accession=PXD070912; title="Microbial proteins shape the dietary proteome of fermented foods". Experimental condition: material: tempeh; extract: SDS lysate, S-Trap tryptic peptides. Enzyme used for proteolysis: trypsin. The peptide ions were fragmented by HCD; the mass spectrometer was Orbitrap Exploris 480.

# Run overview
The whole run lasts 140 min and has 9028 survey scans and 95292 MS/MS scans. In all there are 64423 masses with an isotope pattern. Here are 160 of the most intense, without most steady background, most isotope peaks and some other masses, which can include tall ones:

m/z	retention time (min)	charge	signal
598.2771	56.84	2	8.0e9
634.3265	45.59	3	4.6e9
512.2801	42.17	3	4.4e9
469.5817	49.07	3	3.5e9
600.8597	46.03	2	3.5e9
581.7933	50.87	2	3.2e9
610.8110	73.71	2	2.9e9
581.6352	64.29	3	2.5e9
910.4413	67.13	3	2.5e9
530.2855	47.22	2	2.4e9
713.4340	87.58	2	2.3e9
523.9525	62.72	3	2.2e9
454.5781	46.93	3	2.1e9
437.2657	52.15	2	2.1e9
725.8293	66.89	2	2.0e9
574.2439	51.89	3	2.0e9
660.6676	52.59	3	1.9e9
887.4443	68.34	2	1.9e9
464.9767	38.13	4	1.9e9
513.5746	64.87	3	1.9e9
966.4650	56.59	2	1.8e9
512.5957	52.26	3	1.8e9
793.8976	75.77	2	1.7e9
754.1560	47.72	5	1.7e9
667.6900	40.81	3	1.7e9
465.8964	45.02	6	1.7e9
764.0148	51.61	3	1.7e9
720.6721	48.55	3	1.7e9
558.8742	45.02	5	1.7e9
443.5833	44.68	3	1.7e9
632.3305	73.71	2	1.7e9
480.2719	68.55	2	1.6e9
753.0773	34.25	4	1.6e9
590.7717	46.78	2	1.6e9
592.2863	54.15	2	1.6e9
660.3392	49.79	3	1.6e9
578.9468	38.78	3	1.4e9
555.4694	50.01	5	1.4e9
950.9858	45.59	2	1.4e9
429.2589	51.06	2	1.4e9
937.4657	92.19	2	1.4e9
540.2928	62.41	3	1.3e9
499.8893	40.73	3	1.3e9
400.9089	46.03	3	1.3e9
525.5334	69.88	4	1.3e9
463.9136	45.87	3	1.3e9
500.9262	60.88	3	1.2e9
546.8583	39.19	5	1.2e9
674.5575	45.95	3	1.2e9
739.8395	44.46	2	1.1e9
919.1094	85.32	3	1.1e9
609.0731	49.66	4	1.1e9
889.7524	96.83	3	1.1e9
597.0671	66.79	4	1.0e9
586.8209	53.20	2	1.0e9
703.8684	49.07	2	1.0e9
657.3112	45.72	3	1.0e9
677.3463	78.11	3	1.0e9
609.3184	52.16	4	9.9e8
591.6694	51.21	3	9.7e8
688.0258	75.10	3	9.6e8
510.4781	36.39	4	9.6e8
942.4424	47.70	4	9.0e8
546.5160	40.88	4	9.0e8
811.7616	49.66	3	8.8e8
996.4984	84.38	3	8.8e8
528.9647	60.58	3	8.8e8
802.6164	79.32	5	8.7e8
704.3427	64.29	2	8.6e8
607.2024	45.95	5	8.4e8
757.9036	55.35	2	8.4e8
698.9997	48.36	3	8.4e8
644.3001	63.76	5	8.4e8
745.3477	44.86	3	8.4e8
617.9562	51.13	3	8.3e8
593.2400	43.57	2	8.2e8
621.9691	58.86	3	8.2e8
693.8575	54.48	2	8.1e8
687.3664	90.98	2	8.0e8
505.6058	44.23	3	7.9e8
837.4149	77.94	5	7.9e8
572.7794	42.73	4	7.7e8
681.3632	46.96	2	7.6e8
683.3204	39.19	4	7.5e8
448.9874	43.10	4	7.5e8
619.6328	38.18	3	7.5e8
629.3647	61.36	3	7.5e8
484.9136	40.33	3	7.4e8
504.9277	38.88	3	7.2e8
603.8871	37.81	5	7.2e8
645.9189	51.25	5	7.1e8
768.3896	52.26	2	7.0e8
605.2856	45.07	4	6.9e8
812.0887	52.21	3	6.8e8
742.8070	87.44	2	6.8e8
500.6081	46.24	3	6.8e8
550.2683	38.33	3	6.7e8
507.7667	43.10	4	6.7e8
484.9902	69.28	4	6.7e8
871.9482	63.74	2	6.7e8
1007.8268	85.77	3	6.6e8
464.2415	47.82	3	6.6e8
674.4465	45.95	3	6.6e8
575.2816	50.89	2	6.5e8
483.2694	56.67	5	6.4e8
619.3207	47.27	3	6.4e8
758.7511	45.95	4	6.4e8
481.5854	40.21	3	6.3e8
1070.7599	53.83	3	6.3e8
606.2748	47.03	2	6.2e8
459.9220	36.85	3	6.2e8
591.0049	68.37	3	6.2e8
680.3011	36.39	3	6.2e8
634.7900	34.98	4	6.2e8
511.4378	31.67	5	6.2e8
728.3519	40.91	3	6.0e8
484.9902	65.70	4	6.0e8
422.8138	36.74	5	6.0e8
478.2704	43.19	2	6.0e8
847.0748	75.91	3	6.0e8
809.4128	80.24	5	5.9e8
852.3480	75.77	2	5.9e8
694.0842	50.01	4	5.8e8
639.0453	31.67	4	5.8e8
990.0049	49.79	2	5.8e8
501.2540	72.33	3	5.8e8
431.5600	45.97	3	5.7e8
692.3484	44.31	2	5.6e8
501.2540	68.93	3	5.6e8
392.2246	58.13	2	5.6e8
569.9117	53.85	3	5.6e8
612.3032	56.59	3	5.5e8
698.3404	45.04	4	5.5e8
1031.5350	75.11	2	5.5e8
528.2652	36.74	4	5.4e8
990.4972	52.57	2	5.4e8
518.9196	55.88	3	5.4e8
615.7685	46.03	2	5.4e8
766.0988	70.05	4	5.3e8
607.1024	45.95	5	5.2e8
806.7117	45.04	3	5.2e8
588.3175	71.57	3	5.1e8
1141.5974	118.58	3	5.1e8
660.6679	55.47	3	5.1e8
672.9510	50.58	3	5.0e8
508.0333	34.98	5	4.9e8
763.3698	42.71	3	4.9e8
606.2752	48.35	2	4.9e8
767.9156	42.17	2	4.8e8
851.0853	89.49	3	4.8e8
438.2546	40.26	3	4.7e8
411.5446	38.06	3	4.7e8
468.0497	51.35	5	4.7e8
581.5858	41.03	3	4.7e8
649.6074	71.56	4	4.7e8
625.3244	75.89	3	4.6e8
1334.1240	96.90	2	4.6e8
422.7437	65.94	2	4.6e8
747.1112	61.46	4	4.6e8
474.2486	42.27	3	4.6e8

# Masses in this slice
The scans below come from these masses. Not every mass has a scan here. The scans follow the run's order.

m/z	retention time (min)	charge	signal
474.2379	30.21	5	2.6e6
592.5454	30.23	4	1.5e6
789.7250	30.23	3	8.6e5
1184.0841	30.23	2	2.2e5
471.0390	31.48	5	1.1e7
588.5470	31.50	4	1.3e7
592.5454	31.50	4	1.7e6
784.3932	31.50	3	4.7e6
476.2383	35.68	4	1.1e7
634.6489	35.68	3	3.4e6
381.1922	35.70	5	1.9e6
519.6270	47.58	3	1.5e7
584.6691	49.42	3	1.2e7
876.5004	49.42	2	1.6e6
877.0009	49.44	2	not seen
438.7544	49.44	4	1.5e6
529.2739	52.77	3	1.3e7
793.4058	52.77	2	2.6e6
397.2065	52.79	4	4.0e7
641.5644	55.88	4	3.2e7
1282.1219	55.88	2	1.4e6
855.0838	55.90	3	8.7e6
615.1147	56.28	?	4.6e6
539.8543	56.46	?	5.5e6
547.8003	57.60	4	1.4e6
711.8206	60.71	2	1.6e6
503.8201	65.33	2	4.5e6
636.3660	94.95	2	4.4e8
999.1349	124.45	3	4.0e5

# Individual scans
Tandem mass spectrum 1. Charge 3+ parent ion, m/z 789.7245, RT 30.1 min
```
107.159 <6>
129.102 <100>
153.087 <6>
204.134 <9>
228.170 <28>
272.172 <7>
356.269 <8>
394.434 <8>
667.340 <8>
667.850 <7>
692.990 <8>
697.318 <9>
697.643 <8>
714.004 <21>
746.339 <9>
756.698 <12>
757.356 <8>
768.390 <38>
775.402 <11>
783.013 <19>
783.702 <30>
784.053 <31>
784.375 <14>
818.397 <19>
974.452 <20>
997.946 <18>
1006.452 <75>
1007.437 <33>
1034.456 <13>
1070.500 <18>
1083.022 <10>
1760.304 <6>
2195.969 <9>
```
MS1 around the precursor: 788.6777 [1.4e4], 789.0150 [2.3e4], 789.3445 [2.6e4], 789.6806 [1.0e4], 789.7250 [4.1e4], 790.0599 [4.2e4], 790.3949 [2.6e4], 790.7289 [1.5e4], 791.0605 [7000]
Top candidate: VKKPFKNTM[+15.9949]GGESEGGGGKEEGK - possible
Identified fragments:
| m/z | ion |
|---|---|
| 204.134 | y2 |
| 818.397 | y9 |
| 1006.452 | y20^2 |
| 1070.500 | y21^2 |
| 714.004 | y21^3 |
| 756.698 | y22^3 |
| 228.170 | b2 |
| 129.102 | y1-18 |
| 974.452 | y20-64^2 |
| 997.946 | y20-17^2 |
| 768.390 | precursor-64^3 |
| 784.053 | precursor-17^3 |

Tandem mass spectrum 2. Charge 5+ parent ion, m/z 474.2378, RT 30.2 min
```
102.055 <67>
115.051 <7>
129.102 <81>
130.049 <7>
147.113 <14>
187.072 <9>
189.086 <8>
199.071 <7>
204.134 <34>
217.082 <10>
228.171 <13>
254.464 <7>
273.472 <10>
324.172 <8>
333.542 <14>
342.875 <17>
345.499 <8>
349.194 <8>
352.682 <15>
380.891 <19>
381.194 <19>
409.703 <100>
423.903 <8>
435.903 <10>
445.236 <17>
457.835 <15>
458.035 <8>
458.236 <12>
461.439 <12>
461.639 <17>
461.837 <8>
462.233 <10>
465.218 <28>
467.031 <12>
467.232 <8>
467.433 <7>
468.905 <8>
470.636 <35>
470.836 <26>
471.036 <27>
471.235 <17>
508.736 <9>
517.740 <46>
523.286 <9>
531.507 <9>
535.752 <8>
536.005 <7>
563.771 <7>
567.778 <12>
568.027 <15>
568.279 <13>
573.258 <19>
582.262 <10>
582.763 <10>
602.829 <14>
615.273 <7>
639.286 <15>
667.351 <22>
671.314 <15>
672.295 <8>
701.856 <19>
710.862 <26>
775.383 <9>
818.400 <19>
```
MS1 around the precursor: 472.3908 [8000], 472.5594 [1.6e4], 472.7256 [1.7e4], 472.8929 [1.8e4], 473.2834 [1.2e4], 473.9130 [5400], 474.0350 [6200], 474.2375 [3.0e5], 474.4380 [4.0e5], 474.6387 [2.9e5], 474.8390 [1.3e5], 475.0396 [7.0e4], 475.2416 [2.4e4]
Top candidate: VKKPFKNTM[+15.9949]GGESEGGGGKEEGK - confident
Identified fragments:
| m/z | ion |
|---|---|
| 147.113 | y1 |
| 204.134 | y2 |
| 324.172 | y6^2 |
| 352.682 | y7^2 |
| 381.194 | y8^2 |
| 254.464 | y8^3 |
| 818.400 | y9 |
| 409.703 | y9^2 |
| 273.472 | y9^3 |
| 517.740 | y11^2 |
| 345.499 | y11^3 |
| 582.262 | y12^2 |
| 639.286 | y14^2 |
| 671.314 | y20^3 |
| 228.171 | b2 |
| 602.829 | b11^2 |
| 667.351 | b12^2 |
| 445.236 | b12^3 |
| 710.862 | b13^2 |
| 775.383 | b14^2 |
| 129.102 | y1-18 |
| 465.218 | y10-18^2 |
| 508.736 | y11-18^2 |
| 573.258 | y12-18^2 |
| 701.856 | b13-18^2 |
| 461.439 | precursor-64^5 |
| 470.636 | precursor-18^5 |
| 470.836 | precursor-17^5 |
| 115.051 | internal GG |
| 187.072 | internal GE |
| 189.086 | internal ES-28 |
| 199.071 | internal ES-18 |
| 217.082 | internal ES |
| 102.055 | imm E |
| 461.639 | precursor-64^5 iso1 |
| 461.837 | precursor-64^5 iso2 |
| 471.036 | precursor-17^5 iso1 |
| 471.235 | precursor-17^5 iso2 |
| 582.763 | y12^2 iso1 |

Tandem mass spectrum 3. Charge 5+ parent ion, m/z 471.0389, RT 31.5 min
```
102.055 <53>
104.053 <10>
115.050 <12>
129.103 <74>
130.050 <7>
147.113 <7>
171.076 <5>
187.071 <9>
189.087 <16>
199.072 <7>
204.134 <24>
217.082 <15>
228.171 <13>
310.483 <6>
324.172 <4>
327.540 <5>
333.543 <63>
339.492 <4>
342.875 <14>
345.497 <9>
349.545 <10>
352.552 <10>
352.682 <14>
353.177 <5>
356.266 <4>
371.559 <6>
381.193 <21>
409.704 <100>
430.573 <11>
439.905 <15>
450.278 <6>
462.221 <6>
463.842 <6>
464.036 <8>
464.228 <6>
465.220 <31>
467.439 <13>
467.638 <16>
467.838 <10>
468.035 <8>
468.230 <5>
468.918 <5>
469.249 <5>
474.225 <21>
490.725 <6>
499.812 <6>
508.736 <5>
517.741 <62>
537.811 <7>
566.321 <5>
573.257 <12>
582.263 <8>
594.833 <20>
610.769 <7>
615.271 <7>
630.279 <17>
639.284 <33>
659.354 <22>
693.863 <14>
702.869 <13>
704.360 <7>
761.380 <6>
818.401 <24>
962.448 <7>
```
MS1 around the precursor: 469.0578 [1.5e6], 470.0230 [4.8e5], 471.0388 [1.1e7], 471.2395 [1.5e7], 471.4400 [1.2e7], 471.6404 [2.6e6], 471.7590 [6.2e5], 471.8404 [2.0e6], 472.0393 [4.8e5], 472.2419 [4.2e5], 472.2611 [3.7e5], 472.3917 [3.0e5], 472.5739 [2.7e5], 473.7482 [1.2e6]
Compared with scan 2, this peptide measures about 15.99 Da lighter. The peaks in common include that scan's y7^2, y8^2, y9, y9^2, y11^2, y11^3, y12^2 and y14^2. Shifted by that mass, divided by the ion's charge: scan 2's b11^2 to 594.833, b12^2 to 659.354, b12^3 to 439.905, b13^2 to 702.869.
Top candidate: VKKPFKNTMGGESEGGGGKEEGK - confident
Identified fragments:
| m/z | ion |
|---|---|
| 147.113 | y1 |
| 204.134 | y2 |
| 462.221 | y4 |
| 324.172 | y6^2 |
| 704.360 | y7 |
| 352.682 | y7^2 |
| 761.380 | y8 |
| 381.193 | y8^2 |
| 818.401 | y9 |
| 409.704 | y9^2 |
| 474.225 | y10^2 |
| 517.741 | y11^2 |
| 345.497 | y11^3 |
| 582.263 | y12^2 |
| 610.769 | y13^2 |
| 639.284 | y14^2 |
| 228.171 | b2 |
| 356.266 | b3 |
| 537.811 | b9^2 |
| 566.321 | b10^2 |
| 594.833 | b11^2 |
| 659.354 | b12^2 |
| 439.905 | b12^3 |
| 702.869 | b13^2 |
| 468.918 | b13^3 |
| 129.103 | y1-18 |
| 465.220 | y10-18^2 |
| 508.736 | y11-18^2 |
| 573.257 | y12-18^2 |
| 630.279 | y14-18^2 |
| 693.863 | b13-18^2 |
| 467.439 | precursor-18^5 |
| 467.638 | precursor-17^5 |
| 115.050 | internal GG |
| 187.071 | internal GE |
| 189.087 | internal ES-28 |
| 199.072 | internal ES-18 |
| 217.082 | internal ES |
| 102.055 | imm E |
| 104.053 | imm M |
| 467.838 | precursor-17^5 iso1 |
| 468.035 | precursor-17^5 iso2 |
| 468.230 | precursor-17^5 iso3 |
| 469.249 | b13^3 iso1 |

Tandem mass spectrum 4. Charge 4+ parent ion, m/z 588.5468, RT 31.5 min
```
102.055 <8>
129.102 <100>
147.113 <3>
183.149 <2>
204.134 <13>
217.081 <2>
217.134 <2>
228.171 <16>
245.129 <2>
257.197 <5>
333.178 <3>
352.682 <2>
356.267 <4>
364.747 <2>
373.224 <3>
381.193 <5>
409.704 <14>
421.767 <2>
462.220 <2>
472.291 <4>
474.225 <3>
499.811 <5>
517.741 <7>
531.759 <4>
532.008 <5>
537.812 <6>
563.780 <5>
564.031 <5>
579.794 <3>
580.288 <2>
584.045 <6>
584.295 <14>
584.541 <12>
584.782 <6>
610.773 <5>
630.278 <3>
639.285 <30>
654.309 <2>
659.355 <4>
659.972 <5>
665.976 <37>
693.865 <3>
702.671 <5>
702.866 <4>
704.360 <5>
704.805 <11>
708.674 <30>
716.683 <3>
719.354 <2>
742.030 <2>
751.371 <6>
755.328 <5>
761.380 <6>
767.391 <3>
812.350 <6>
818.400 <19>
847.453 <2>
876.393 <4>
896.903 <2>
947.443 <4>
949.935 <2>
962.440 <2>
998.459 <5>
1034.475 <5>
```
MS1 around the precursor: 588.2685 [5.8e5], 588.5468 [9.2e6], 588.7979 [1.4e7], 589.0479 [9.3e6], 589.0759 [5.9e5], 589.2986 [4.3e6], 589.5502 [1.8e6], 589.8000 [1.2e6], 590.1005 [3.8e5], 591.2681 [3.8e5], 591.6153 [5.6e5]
The same neutral mass as scan 3, in a different charge state and at about the same time. The peaks in common include that scan's y8, y8^2, y9, y9^2, y10^2, y11^2, y13^2 and y14^2.
Top candidate: VKKPFKNTMGGESEGGGGKEEGK - confident
Identified fragments:
| m/z | ion |
|---|---|
| 147.113 | y1 |
| 204.134 | y2 |
| 333.178 | y3 |
| 462.220 | y4 |
| 704.360 | y7 |
| 352.682 | y7^2 |
| 761.380 | y8 |
| 381.193 | y8^2 |
| 818.400 | y9 |
| 409.704 | y9^2 |
| 947.443 | y10 |
| 474.225 | y10^2 |
| 1034.475 | y11 |
| 517.741 | y11^2 |
| 610.773 | y13^2 |
| 639.285 | y14^2 |
| 704.805 | y15^2 |
| 755.328 | y16^2 |
| 812.350 | y17^2 |
| 876.393 | y18^2 |
| 949.935 | y19^2 |
| 998.459 | y20^2 |
| 665.976 | y20^3 |
| 708.674 | y21^3 |
| 531.759 | y21^4 |
| 751.371 | y22^3 |
| 563.780 | y22^4 |
| 228.171 | b2 |
| 356.267 | b3 |
| 364.747 | b6^2 |
| 421.767 | b7^2 |
| 472.291 | b8^2 |
| 537.812 | b9^2 |
| 659.355 | b12^2 |
| 702.866 | b13^2 |
| 767.391 | b14^2 |
| 716.683 | b21^3 |
| 129.102 | y1-18 |
| 630.278 | y14-18^2 |
| 693.865 | b13-18^2 |
| 584.045 | precursor-18^4 |
| 584.295 | precursor-17^4 |
| 217.081 | internal ES |
| 217.134 | internal PF-28 |
| 245.129 | internal PF |
| 257.197 | internal KK |
| 373.224 | internal KPF |
| 719.354 | internal PFKNTM |
| 102.055 | imm E |
| 532.008 | y21^4 iso1 |
| 564.031 | y22^4 iso1 |
| 584.541 | precursor-17^4 iso1 |

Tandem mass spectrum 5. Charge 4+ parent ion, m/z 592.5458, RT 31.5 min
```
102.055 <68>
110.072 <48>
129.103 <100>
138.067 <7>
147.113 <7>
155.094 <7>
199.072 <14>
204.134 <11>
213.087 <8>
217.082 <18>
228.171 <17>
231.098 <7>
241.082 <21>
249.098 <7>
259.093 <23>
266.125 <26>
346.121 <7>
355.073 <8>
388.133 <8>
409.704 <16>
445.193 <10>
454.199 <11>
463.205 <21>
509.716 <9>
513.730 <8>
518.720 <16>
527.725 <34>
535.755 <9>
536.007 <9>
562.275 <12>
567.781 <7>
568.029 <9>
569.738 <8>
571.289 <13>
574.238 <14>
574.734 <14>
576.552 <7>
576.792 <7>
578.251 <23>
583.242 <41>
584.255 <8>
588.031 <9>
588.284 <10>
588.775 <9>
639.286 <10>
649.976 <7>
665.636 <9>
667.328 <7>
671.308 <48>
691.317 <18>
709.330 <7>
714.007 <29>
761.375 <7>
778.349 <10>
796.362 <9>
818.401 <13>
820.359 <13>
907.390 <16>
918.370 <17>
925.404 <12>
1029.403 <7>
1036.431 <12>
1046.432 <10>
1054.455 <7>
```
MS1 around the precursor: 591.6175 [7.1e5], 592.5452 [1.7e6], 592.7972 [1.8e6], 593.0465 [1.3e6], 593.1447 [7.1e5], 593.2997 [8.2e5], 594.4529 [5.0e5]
Same neutral mass as scan 2, in a different charge state. The peaks in common include that scan's b2, y1, y2, y9, y9^2, y14^2 and y20^3.
Top candidate: VKKPFKNTM[+15.9949]GGESEGGGGKEEGK - probable
Identified fragments:
| m/z | ion |
|---|---|
| 147.113 | y1 |
| 204.134 | y2 |
| 761.375 | y8 |
| 818.401 | y9 |
| 409.704 | y9^2 |
| 639.286 | y14^2 |
| 671.308 | y20^3 |
| 714.007 | y21^3 |
| 535.755 | y21^4 |
| 567.781 | y22^4 |
| 228.171 | b2 |
| 129.103 | y1-18 |
| 445.193 | y4-17 |
| 588.284 | precursor-17^4 |
| 102.055 | imm E |
| 536.007 | y21^4 iso1 |
| 568.029 | y22^4 iso1 |

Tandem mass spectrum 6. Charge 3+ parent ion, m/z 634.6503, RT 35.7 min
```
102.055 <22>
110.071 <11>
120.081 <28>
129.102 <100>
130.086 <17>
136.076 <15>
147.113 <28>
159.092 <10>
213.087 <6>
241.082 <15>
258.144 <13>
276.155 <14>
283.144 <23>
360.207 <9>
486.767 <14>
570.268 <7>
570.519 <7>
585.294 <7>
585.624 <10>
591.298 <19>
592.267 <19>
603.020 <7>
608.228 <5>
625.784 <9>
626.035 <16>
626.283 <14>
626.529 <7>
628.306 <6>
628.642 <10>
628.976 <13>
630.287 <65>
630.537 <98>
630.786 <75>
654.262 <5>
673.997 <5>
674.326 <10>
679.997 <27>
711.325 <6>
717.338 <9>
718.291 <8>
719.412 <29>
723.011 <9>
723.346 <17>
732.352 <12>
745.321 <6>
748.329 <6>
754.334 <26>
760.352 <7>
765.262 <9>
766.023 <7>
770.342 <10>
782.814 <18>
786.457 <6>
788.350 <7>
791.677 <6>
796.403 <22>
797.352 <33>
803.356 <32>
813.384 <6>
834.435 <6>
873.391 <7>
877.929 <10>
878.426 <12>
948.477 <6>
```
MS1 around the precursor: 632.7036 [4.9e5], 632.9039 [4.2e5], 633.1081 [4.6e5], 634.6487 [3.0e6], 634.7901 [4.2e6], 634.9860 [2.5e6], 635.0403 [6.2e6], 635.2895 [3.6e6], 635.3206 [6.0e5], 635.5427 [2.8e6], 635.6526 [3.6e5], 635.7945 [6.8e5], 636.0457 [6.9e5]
Top candidate: FYKEEEKNDPEFAKK - confident
Identified fragments:
| m/z | ion |
|---|---|
| 147.113 | y1 |
| 719.412 | y6 |
| 360.207 | y6^2 |
| 834.435 | y7 |
| 948.477 | y8 |
| 732.352 | y12^2 |
| 796.403 | y13^2 |
| 877.929 | y14^2 |
| 585.624 | y14^3 |
| 592.267 | b9^2 |
| 129.102 | y1-18 |
| 130.086 | y1-17 |
| 723.346 | y12-18^2 |
| 770.342 | b12-17^2 |
| 283.144 | a2 |
| 628.642 | precursor-18^3 |
| 628.976 | precursor-17^3 |
| 102.055 | imm E |
| 120.081 | imm F |
| 136.076 | imm Y |
| 878.426 | y14^2 iso1 |

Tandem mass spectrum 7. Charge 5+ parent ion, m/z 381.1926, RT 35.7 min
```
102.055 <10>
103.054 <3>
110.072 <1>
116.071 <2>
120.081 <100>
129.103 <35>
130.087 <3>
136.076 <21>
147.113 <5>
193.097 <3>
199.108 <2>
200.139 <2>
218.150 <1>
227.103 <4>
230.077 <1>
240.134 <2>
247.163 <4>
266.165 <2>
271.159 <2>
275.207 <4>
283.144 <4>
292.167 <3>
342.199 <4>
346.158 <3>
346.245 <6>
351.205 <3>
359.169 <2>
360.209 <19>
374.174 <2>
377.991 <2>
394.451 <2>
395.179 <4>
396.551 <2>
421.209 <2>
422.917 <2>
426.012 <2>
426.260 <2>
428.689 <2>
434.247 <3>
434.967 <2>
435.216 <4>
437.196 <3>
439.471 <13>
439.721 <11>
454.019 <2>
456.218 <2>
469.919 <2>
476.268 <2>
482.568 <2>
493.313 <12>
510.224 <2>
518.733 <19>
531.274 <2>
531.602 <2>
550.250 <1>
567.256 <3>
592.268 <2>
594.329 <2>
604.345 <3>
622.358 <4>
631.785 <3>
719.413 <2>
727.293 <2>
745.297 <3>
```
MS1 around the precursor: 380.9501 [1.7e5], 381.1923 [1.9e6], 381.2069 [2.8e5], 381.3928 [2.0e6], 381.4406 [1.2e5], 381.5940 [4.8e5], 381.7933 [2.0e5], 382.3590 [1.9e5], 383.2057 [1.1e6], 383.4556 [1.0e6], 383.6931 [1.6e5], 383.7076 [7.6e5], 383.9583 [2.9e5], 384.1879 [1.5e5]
The same neutral mass as scan 6, in a different charge state and at about the same time. Recurring here: scan 6's b9^2, y1, y6 and y6^2.
Top candidate: FYKEEEKNDPEFAKK - confident
Identified fragments:
| m/z | ion |
|---|---|
| 147.113 | y1 |
| 275.207 | y2 |
| 346.245 | y3 |
| 493.313 | y4 |
| 247.163 | y4^2 |
| 622.358 | y5 |
| 719.413 | y6 |
| 360.209 | y6^2 |
| 531.274 | y13^3 |
| 592.268 | b9^2 |
| 395.179 | b9^3 |
| 129.103 | y1-18 |
| 130.087 | y1-17 |
| 604.345 | y5-18 |
| 351.205 | y6-18^2 |
| 631.785 | b10-18^2 |
| 283.144 | a2 |
| 199.108 | internal PE-28 |
| 200.139 | internal AK |
| 227.103 | internal PE |
| 230.077 | internal ND |
| 292.167 | internal YK |
| 374.174 | internal PEF |
| 421.209 | internal YKE |
| 550.250 | internal YKEE |
| 102.055 | imm E |
| 120.081 | imm F |
| 136.076 | imm Y |

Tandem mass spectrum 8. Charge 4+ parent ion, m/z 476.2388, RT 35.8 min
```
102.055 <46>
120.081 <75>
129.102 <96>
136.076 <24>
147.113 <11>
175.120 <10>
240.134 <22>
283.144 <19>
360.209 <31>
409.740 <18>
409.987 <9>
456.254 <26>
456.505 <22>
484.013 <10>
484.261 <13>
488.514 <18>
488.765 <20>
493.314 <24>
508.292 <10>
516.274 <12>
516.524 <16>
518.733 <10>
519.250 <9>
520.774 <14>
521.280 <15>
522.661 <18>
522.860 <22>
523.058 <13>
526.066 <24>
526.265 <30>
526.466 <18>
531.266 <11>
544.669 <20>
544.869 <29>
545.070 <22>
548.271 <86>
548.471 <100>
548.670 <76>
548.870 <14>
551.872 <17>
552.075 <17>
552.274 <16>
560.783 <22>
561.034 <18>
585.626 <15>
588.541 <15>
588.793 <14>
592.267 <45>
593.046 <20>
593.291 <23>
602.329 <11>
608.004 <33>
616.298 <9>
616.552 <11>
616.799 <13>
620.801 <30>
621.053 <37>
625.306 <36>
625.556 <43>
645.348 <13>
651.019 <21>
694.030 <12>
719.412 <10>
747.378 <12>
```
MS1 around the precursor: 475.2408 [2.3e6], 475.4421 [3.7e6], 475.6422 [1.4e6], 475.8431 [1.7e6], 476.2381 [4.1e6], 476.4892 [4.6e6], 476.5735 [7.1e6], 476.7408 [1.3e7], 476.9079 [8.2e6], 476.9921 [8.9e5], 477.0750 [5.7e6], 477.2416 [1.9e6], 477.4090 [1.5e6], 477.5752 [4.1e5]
The same neutral mass as scan 7, in a different charge state and at about the same time. The peaks in common include that scan's b9^2, y1, y4, y6, y6^2 and y13^3.
Top candidate: FYKEEEKNDPEFAKK - probable
Identified fragments:
| m/z | ion |
|---|---|
| 147.113 | y1 |
| 493.314 | y4 |
| 719.412 | y6 |
| 360.209 | y6^2 |
| 531.266 | y13^3 |
| 585.626 | y14^3 |
| 592.267 | b9^2 |
| 129.102 | y1-18 |
| 283.144 | a2 |
| 102.055 | imm E |
| 120.081 | imm F |
| 136.076 | imm Y |

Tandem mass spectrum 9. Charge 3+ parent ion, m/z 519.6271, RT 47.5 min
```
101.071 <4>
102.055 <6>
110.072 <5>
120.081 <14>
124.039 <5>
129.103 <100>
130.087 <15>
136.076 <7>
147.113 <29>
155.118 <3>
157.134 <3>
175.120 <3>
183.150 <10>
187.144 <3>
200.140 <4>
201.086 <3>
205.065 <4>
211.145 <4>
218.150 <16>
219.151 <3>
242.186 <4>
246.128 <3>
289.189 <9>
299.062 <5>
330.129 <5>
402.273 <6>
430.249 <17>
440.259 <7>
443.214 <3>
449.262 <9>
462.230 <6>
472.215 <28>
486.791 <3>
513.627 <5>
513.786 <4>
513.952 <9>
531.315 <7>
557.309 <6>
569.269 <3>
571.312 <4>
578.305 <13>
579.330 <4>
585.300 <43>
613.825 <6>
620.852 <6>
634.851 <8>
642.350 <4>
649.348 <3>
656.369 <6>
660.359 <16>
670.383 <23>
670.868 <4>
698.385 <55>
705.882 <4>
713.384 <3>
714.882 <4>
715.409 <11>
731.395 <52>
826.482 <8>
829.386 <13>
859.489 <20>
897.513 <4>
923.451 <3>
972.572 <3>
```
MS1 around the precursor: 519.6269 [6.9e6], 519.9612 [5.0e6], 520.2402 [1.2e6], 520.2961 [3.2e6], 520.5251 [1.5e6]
Top candidate: RGEEILKAEEIAAK - confident
Identified fragments:
| m/z | ion |
|---|---|
| 147.113 | y1 |
| 218.150 | y2 |
| 289.189 | y3 |
| 402.273 | y4 |
| 531.315 | y5 |
| 660.359 | y6 |
| 731.395 | y7 |
| 859.489 | y8 |
| 430.249 | y8^2 |
| 972.572 | y9 |
| 486.791 | y9^2 |
| 472.215 | b4 |
| 585.300 | b5 |
| 698.385 | b6 |
| 826.482 | b7 |
| 897.513 | b8 |
| 449.262 | b8^2 |
| 513.786 | b9^2 |
| 578.305 | b10^2 |
| 634.851 | b11^2 |
| 705.882 | b13^2 |
| 129.103 | y1-18 |
| 130.087 | y1-17 |
| 200.140 | y2-18 |
| 642.350 | y6-18 |
| 713.384 | y7-18 |
| 440.259 | b8-18^2 |
| 557.309 | a5 |
| 513.627 | precursor-18^3 |
| 513.952 | precursor-17^3 |
| 201.086 | internal AE |
| 242.186 | internal LK |
| 330.129 | internal AEE |
| 443.214 | internal AEEI |
| 102.055 | imm E |

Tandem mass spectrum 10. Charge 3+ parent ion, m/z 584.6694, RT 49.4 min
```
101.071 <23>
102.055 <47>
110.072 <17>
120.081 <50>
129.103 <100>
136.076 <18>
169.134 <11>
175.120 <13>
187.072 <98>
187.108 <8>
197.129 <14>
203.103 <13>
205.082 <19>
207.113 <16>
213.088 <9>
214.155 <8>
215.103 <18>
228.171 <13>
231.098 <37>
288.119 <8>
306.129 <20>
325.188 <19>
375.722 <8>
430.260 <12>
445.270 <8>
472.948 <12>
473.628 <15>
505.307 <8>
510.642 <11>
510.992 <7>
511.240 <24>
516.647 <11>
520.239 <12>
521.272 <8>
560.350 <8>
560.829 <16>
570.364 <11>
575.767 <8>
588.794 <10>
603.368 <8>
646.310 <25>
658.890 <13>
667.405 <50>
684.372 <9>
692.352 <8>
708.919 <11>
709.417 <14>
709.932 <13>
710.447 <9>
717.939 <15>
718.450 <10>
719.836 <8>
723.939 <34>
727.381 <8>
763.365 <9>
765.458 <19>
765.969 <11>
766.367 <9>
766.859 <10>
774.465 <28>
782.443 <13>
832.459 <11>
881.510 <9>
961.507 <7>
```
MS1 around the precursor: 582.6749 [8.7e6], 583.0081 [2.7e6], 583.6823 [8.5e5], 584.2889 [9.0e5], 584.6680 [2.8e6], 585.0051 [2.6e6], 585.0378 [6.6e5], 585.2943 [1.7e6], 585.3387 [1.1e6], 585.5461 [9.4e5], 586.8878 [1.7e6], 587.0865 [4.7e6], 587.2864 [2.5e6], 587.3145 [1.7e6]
Top candidate: VDVKKPDVKPVQITEG - confident
Identified fragments:
| m/z | ion |
|---|---|
| 205.082 | y2 |
| 306.129 | y3 |
| 215.103 | b2 |
| 570.364 | b5 |
| 782.443 | b7 |
| 881.510 | b8 |
| 505.307 | b9^2 |
| 603.368 | b11^2 |
| 723.939 | b13^2 |
| 774.465 | b14^2 |
| 187.072 | y2-18 |
| 288.119 | y3-18 |
| 658.890 | b12-17^2 |
| 765.458 | b14-18^2 |
| 187.108 | a2 |
| 325.188 | internal PVQ |
| 101.071 | imm Q |
| 102.055 | imm E |

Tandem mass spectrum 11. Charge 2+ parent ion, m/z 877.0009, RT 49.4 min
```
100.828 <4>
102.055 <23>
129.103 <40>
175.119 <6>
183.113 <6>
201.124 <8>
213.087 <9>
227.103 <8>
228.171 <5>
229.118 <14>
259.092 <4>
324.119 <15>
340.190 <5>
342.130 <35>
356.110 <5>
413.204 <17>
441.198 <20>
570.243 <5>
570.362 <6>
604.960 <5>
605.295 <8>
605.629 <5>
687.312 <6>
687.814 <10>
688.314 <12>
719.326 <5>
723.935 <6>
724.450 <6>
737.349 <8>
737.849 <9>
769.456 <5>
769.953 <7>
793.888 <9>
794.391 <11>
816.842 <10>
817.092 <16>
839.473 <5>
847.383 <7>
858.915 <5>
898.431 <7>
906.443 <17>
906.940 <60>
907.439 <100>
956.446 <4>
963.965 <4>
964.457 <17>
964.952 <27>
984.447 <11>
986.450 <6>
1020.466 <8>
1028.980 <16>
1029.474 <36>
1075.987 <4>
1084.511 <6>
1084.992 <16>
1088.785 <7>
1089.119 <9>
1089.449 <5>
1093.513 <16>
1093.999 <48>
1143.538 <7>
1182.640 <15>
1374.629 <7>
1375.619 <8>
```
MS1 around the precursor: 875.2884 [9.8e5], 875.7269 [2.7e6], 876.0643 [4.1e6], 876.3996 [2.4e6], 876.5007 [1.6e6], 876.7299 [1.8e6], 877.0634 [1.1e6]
Top candidate: VDVKKPDVKPVQITEG via the M+1 peak - unlikely
Identified fragments:
| m/z | ion |
|---|---|
| 1182.640 | y11 |
| 769.456 | y14^2 |
| 570.362 | b5 |
| 723.935 | b13^2 |
| 102.055 | imm E |
| 769.953 | y14^2 iso1 |

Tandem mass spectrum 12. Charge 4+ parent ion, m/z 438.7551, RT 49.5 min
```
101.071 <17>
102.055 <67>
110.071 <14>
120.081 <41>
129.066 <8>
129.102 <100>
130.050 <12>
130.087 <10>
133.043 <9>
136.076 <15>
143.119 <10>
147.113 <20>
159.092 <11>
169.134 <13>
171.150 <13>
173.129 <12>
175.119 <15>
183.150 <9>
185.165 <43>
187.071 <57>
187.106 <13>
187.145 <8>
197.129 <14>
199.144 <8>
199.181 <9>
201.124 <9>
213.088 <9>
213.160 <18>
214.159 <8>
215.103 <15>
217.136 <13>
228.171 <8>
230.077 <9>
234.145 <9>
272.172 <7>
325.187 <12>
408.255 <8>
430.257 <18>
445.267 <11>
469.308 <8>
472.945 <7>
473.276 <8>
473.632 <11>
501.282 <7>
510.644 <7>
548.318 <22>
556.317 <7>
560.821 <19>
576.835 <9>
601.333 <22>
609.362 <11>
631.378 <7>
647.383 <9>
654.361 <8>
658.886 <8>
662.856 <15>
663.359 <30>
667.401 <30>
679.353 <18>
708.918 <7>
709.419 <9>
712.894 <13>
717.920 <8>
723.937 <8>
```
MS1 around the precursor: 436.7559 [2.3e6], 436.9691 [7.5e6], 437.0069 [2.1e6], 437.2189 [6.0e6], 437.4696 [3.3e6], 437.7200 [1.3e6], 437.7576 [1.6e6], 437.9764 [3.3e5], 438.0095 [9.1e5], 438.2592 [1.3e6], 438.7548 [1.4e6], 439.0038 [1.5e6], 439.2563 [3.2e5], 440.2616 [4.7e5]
Top candidate: VDVKKPDVKPVQITEG - probable
Identified fragments:
| m/z | ion |
|---|---|
| 215.103 | b2 |
| 667.401 | b6 |
| 445.267 | b12^3 |
| 723.937 | b13^2 |
| 187.071 | y2-18 |
| 658.886 | b12-17^2 |
| 187.106 | a2 |
| 101.071 | imm Q |
| 102.055 | imm E |

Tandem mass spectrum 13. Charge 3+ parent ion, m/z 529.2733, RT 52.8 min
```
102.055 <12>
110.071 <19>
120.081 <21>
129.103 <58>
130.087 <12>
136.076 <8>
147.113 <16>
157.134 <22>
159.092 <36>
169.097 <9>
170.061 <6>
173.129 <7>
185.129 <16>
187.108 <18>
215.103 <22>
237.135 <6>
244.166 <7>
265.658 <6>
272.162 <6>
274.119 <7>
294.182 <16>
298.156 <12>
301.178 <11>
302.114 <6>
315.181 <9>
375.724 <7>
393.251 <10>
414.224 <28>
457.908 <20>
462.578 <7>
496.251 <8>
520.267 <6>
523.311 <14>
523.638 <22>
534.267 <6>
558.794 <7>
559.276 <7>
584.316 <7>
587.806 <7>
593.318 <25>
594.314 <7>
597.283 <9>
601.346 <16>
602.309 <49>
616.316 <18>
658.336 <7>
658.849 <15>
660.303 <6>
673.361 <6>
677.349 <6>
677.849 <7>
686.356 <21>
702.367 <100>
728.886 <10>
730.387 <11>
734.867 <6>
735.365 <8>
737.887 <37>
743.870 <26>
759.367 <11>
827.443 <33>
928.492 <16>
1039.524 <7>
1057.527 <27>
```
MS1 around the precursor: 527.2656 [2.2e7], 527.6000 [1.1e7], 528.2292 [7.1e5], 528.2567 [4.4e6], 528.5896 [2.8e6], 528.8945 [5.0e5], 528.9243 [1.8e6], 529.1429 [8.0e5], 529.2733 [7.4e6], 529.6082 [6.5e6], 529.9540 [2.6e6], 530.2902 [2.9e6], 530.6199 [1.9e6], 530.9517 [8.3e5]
Top candidate: VDWKETPEAHVFK - confident
Identified fragments:
| m/z | ion |
|---|---|
| 147.113 | y1 |
| 294.182 | y2 |
| 393.251 | y3 |
| 265.658 | y4^2 |
| 601.346 | y5 |
| 301.178 | y5^2 |
| 730.387 | y6 |
| 827.443 | y7 |
| 414.224 | y7^2 |
| 928.492 | y8 |
| 1057.527 | y9 |
| 593.318 | y10^2 |
| 686.356 | y11^2 |
| 457.908 | y11^3 |
| 743.870 | y12^2 |
| 496.251 | y12^3 |
| 215.103 | b2 |
| 759.367 | b6 |
| 597.283 | b10^2 |
| 129.103 | y1-18 |
| 130.087 | y1-17 |
| 584.316 | y5-17 |
| 1039.524 | y9-18 |
| 520.267 | y9-18^2 |
| 677.349 | y11-18^2 |
| 677.849 | y11-17^2 |
| 734.867 | y12-18^2 |
| 187.108 | a2 |
| 237.135 | internal HV |
| 274.119 | internal DW-28 |
| 302.114 | internal DW |
| 315.181 | internal WK |
| 534.267 | internal PEAHV |
| 102.055 | imm E |
| 110.071 | imm H |
| 120.081 | imm F |
| 159.092 | imm W |
| 735.365 | y12-18^2 iso1 |

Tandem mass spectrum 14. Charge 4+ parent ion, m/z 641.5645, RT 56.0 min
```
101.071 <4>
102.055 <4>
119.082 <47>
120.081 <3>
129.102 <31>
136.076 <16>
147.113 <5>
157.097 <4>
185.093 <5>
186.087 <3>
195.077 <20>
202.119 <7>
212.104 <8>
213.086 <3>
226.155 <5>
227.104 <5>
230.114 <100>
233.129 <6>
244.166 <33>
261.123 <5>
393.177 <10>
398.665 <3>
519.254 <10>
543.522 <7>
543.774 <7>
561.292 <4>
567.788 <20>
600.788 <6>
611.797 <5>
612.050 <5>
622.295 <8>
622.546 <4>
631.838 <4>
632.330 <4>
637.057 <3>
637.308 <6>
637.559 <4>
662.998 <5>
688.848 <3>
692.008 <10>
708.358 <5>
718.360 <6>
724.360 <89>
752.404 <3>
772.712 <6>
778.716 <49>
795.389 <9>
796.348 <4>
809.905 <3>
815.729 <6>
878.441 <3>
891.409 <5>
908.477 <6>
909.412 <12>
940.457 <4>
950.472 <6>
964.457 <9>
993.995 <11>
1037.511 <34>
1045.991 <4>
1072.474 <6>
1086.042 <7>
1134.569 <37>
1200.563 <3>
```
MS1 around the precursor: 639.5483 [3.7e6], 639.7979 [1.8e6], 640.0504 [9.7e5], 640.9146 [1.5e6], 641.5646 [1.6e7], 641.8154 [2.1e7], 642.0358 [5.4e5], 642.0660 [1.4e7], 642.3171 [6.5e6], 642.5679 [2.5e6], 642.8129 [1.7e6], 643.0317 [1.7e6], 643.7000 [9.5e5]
Top candidate: TQYPSSGSHDQLKPELSFSTEPK - confident
Identified fragments:
| m/z | ion |
|---|---|
| 147.113 | y1 |
| 244.166 | y2 |
| 561.292 | y5 |
| 708.358 | y6 |
| 795.389 | y7 |
| 908.477 | y8 |
| 1037.511 | y9 |
| 519.254 | y9^2 |
| 1134.569 | y10 |
| 567.788 | y10^2 |
| 631.838 | y11^2 |
| 752.404 | y13^2 |
| 878.441 | y15^2 |
| 950.472 | y17^2 |
| 993.995 | y18^2 |
| 662.998 | y18^3 |
| 692.008 | y19^3 |
| 1086.042 | y20^2 |
| 724.360 | y20^3 |
| 543.522 | y20^4 |
| 778.716 | y21^3 |
| 230.114 | b2 |
| 393.177 | b3 |
| 129.102 | y1-18 |
| 226.155 | y2-18 |
| 212.104 | b2-18 |
| 213.086 | b2-17 |
| 1200.563 | b22-17^2 |
| 202.119 | a2 |
| 637.057 | precursor-18^4 |
| 637.308 | precursor-17^4 |
| 157.097 | internal PS-28 |
| 185.093 | internal PS |
| 227.104 | internal PE |
| 233.129 | internal YP-28 |
| 261.123 | internal YP |
| 101.071 | imm Q |
| 102.055 | imm E |
| 120.081 | imm F |
| 136.076 | imm Y |
| 543.774 | y20^4 iso1 |
| 637.559 | precursor-17^4 iso1 |

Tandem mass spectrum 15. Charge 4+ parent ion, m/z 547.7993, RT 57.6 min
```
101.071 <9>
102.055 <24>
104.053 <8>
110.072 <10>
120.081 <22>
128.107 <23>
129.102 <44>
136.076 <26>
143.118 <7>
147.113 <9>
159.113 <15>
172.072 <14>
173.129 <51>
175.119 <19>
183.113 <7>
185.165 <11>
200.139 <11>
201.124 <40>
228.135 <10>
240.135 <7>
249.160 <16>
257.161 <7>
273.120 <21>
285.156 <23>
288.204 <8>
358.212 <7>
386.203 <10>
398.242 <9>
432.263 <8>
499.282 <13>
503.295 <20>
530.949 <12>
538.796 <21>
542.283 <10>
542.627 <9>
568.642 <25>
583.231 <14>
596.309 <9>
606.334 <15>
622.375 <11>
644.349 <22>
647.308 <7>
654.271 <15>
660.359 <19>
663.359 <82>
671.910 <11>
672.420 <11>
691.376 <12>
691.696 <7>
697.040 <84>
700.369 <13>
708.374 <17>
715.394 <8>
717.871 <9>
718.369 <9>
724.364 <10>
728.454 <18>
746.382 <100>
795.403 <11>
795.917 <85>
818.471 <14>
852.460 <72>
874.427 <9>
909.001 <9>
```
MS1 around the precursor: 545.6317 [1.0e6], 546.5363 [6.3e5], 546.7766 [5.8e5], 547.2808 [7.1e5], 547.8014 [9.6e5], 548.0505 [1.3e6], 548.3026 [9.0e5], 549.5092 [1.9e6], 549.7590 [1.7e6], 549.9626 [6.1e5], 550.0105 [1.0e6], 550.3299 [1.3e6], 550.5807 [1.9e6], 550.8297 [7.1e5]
Top candidate: VTGNILVGDKDSLSYPRTPR - confident
Identified fragments:
| m/z | ion |
|---|---|
| 175.119 | y1 |
| 538.796 | y9^2 |
| 596.309 | y10^2 |
| 660.359 | y11^2 |
| 717.871 | y12^2 |
| 746.382 | y13^2 |
| 795.917 | y14^2 |
| 530.949 | y14^3 |
| 852.460 | y15^2 |
| 568.642 | y15^3 |
| 909.001 | y16^2 |
| 606.334 | y16^3 |
| 644.349 | y17^3 |
| 663.359 | y18^3 |
| 697.040 | y19^3 |
| 201.124 | b2 |
| 183.113 | b2-18 |
| 240.135 | b3-18 |
| 691.376 | b14-18^2 |
| 173.129 | a2 |
| 172.072 | internal GN |
| 200.139 | internal NI-28 |
| 228.135 | internal NI |
| 273.120 | internal TGN |
| 285.156 | internal GNI |
| 386.203 | internal TGNI |
| 398.242 | internal GNIL |
| 136.076 | imm Y |
| 718.369 | y12^2 iso1 |

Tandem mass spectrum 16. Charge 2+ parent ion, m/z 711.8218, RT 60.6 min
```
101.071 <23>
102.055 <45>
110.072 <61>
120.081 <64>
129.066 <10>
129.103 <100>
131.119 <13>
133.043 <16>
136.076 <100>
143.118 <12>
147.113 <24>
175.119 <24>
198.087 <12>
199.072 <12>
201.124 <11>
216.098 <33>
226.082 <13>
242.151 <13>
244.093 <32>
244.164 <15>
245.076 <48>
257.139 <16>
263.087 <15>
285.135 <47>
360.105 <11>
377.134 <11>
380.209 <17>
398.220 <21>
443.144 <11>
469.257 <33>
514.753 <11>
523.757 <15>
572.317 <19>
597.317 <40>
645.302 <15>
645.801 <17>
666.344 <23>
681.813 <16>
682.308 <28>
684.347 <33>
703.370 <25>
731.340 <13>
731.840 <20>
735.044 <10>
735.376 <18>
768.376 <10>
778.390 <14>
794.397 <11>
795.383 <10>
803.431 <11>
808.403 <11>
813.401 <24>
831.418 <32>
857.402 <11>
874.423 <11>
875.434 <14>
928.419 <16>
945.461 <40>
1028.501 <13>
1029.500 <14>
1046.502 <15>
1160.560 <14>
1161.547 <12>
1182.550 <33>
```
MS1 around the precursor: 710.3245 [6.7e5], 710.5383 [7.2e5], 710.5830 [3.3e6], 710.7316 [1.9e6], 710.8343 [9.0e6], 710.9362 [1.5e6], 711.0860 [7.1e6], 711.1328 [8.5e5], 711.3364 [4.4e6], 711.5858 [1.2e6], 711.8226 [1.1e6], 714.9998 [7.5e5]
Top candidate: HFLAQSFNTNED - confident
Identified fragments:
| m/z | ion |
|---|---|
| 263.087 | y2 |
| 377.134 | y3 |
| 285.135 | b2 |
| 398.220 | b3 |
| 469.257 | b4 |
| 597.317 | b5 |
| 684.347 | b6 |
| 831.418 | b7 |
| 945.461 | b8 |
| 1046.502 | b9 |
| 523.757 | b9^2 |
| 1160.560 | b10 |
| 645.302 | b11^2 |
| 245.076 | y2-18 |
| 360.105 | y3-17 |
| 380.209 | b3-18 |
| 666.344 | b6-18 |
| 813.401 | b7-18 |
| 1028.501 | b9-18 |
| 514.753 | b9-18^2 |
| 257.139 | a2 |
| 198.087 | internal QS-18 |
| 216.098 | internal QS |
| 226.082 | internal NE-18 |
| 244.093 | internal NE |
| 101.071 | imm Q |
| 102.055 | imm E |
| 110.072 | imm H |
| 120.081 | imm F |
| 645.801 | b11^2 iso1 |
| 1029.500 | b9-18 iso1 |

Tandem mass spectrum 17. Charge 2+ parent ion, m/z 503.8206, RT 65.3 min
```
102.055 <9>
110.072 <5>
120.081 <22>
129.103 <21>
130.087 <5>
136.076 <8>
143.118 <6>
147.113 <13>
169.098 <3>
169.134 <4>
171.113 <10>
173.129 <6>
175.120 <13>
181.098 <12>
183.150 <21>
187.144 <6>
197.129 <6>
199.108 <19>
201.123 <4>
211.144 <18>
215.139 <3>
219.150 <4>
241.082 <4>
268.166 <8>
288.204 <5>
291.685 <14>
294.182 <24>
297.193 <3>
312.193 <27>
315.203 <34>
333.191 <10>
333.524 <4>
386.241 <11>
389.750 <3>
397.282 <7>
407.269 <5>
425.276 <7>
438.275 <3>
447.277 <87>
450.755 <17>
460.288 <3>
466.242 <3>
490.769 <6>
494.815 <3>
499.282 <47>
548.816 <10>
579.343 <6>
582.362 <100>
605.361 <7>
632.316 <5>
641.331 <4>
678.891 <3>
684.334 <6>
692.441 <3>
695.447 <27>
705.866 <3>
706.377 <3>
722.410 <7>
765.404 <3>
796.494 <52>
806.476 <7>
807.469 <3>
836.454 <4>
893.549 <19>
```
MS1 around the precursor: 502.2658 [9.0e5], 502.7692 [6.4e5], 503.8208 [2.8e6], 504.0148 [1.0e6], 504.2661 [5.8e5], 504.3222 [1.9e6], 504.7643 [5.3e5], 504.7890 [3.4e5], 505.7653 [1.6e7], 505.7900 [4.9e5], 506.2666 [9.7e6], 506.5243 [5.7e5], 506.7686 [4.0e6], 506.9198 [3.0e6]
Top candidate: LPTLPVAPAK - confident
Identified fragments:
| m/z | ion |
|---|---|
| 147.113 | y1 |
| 315.203 | y3 |
| 386.241 | y4 |
| 582.362 | y6 |
| 291.685 | y6^2 |
| 695.447 | y7 |
| 796.494 | y8 |
| 893.549 | y9 |
| 447.277 | y9^2 |
| 211.144 | b2 |
| 312.193 | b3 |
| 425.276 | b4 |
| 692.441 | b7 |
| 129.103 | y1-18 |
| 130.087 | y1-17 |
| 201.123 | y2-17 |
| 297.193 | y3-18 |
| 438.275 | y9-18^2 |
| 294.182 | b3-18 |
| 407.269 | b4-18 |
| 183.150 | a2 |
| 397.282 | a4 |
| 494.815 | precursor-18^2 |
| 143.118 | internal VA-28 |
| 169.098 | internal AP |
| 169.134 | internal PV-28 |
| 171.113 | internal VA |
| 181.098 | internal PT-18 |
| 187.144 | internal TL-28 |
| 197.129 | internal PV |
| 199.108 | internal PT |
| 215.139 | internal TL |
| 268.166 | internal PVA |

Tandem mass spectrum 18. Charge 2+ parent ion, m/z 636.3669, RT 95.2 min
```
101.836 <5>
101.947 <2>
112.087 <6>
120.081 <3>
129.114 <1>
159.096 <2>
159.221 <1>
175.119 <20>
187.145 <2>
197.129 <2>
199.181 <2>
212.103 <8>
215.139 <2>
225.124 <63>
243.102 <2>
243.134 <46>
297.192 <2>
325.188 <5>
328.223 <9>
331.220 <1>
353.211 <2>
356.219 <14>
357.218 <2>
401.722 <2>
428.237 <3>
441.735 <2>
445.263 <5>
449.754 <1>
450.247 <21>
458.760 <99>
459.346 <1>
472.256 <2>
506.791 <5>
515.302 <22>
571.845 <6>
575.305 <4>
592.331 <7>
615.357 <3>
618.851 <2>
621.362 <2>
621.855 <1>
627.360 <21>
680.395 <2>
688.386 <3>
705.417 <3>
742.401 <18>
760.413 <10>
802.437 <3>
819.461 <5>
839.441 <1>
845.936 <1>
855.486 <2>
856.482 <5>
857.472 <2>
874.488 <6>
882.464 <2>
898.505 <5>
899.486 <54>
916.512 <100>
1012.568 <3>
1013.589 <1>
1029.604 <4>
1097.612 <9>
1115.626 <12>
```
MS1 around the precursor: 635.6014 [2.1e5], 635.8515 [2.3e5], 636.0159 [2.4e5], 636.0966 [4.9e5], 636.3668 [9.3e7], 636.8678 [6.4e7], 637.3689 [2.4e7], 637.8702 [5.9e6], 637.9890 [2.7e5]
Top candidate: [+42.0106]-SIIPNLFGGRR - likely; alternatively [+42.0106]-SLIPNIFGGRR - unlikely
These differ only by I and L, which have the same mass.
Identified fragments (first sequence):
| m/z | ion |
|---|---|
| 175.119 | y1 |
| 331.220 | y2 |
| 445.263 | y4 |
| 592.331 | y5 |
| 705.417 | y6 |
| 353.211 | y6^2 |
| 819.461 | y7 |
| 916.512 | y8 |
| 458.760 | y8^2 |
| 1029.604 | y9 |
| 515.302 | y9^2 |
| 571.845 | y10^2 |
| 243.134 | b2 |
| 356.219 | b3 |
| 680.395 | b6 |
| 1097.612 | b10 |
| 428.237 | y4-17 |
| 575.305 | y5-17 |
| 688.386 | y6-17 |
| 802.437 | y7-17 |
| 401.722 | y7-17^2 |
| 899.486 | y8-17 |
| 450.247 | y8-17^2 |
| 1012.568 | y9-17 |
| 506.791 | y9-17^2 |
| 225.124 | b2-18 |
| 215.139 | a2 |
| 328.223 | a3 |
| 627.360 | precursor-18^2 |
| 212.103 | internal PN |
| 325.188 | internal IPN |
| 472.256 | internal PNLF |
| 112.087 | imm R-17 |
| 120.081 | imm F |
| 129.114 | imm R |

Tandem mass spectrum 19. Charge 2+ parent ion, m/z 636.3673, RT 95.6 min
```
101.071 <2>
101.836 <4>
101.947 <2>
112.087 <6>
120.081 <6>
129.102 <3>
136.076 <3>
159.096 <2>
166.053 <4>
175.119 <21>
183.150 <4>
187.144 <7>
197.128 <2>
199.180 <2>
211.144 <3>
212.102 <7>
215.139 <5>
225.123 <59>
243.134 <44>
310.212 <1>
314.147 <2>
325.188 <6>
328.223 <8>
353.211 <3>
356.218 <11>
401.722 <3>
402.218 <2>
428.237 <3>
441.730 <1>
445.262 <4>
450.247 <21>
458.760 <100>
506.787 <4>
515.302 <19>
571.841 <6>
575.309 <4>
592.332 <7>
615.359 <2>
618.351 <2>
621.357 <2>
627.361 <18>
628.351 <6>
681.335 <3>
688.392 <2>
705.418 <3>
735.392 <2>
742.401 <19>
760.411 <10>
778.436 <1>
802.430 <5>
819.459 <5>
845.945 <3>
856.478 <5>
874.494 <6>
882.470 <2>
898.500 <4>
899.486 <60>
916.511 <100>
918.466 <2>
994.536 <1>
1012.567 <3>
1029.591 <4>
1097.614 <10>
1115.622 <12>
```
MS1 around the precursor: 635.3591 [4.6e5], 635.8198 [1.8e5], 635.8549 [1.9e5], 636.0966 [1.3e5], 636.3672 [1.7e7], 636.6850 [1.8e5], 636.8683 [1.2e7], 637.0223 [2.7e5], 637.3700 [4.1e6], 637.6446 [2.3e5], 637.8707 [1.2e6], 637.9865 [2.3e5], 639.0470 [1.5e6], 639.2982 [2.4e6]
Top candidate: [+42.0106]-SIIPNLFGGRR - likely; alternatively [+42.0106]-SLIPNIFGGRR - unlikely
These differ only by I and L, which have the same mass.
Identified fragments (first sequence):
| m/z | ion |
|---|---|
| 175.119 | y1 |
| 445.262 | y4 |
| 592.332 | y5 |
| 705.418 | y6 |
| 353.211 | y6^2 |
| 819.459 | y7 |
| 916.511 | y8 |
| 458.760 | y8^2 |
| 1029.591 | y9 |
| 515.302 | y9^2 |
| 571.841 | y10^2 |
| 243.134 | b2 |
| 356.218 | b3 |
| 1097.614 | b10 |
| 428.237 | y4-17 |
| 575.309 | y5-17 |
| 688.392 | y6-17 |
| 802.430 | y7-17 |
| 401.722 | y7-17^2 |
| 899.486 | y8-17 |
| 450.247 | y8-17^2 |
| 1012.567 | y9-17 |
| 506.787 | y9-17^2 |
| 225.123 | b2-18 |
| 215.139 | a2 |
| 328.223 | a3 |
| 627.361 | precursor-18^2 |
| 183.150 | internal IP-28 |
| 211.144 | internal IP |
| 212.102 | internal PN |
| 325.188 | internal IPN |
| 112.087 | imm R-17 |
| 120.081 | imm F |

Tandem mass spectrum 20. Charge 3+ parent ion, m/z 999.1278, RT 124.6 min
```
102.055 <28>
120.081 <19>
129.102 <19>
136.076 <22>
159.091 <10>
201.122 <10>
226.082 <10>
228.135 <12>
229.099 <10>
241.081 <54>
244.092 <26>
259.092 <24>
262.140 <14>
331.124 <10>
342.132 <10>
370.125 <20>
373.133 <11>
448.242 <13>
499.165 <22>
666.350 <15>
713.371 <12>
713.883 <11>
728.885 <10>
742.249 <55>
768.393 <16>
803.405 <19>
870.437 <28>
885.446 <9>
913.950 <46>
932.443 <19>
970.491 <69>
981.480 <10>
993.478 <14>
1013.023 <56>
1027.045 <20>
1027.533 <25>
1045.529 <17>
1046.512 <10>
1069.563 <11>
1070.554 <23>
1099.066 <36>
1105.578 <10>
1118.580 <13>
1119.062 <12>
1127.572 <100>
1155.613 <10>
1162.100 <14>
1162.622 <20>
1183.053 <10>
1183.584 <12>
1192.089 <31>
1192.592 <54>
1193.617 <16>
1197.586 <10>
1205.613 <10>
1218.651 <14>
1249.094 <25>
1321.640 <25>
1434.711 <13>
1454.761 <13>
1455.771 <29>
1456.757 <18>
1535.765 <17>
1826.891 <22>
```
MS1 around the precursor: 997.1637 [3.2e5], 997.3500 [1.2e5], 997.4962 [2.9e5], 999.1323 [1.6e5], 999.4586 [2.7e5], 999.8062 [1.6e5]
Top candidate: none found

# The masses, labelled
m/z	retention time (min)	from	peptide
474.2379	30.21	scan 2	VKKPFKNTM[+15.9949]GGESEGGGGKEEGK
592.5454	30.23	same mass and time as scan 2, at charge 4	VKKPFKNTM[+15.9949]GGESEGGGGKEEGK
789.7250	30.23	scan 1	VKKPFKNTM[+15.9949]GGESEGGGGKEEGK (uncertain)
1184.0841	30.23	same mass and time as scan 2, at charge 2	VKKPFKNTM[+15.9949]GGESEGGGGKEEGK
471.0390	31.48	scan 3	VKKPFKNTMGGESEGGGGKEEGK
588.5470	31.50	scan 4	VKKPFKNTMGGESEGGGGKEEGK
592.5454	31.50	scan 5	VKKPFKNTM[+15.9949]GGESEGGGGKEEGK
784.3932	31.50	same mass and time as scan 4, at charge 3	VKKPFKNTMGGESEGGGGKEEGK
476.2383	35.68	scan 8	FYKEEEKNDPEFAKK
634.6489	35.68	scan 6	FYKEEEKNDPEFAKK
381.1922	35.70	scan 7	FYKEEEKNDPEFAKK
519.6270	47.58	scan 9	RGEEILKAEEIAAK
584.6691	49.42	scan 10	VDVKKPDVKPVQITEG
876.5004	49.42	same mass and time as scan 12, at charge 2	VDVKKPDVKPVQITEG
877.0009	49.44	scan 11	VDVKKPDVKPVQITEG via the M+1 peak (only a guess)
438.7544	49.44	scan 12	VDVKKPDVKPVQITEG
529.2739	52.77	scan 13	VDWKETPEAHVFK
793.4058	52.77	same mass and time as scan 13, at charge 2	VDWKETPEAHVFK
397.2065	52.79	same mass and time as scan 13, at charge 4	VDWKETPEAHVFK
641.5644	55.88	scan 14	TQYPSSGSHDQLKPELSFSTEPK
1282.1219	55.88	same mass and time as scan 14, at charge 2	TQYPSSGSHDQLKPELSFSTEPK
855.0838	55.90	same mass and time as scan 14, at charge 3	TQYPSSGSHDQLKPELSFSTEPK
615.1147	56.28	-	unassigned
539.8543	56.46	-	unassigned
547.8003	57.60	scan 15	VTGNILVGDKDSLSYPRTPR
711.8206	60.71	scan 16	HFLAQSFNTNED
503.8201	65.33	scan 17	LPTLPVAPAK
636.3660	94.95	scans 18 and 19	[+42.0106]-SIIPNLFGGRR (I or L uncertain)
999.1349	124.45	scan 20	unassigned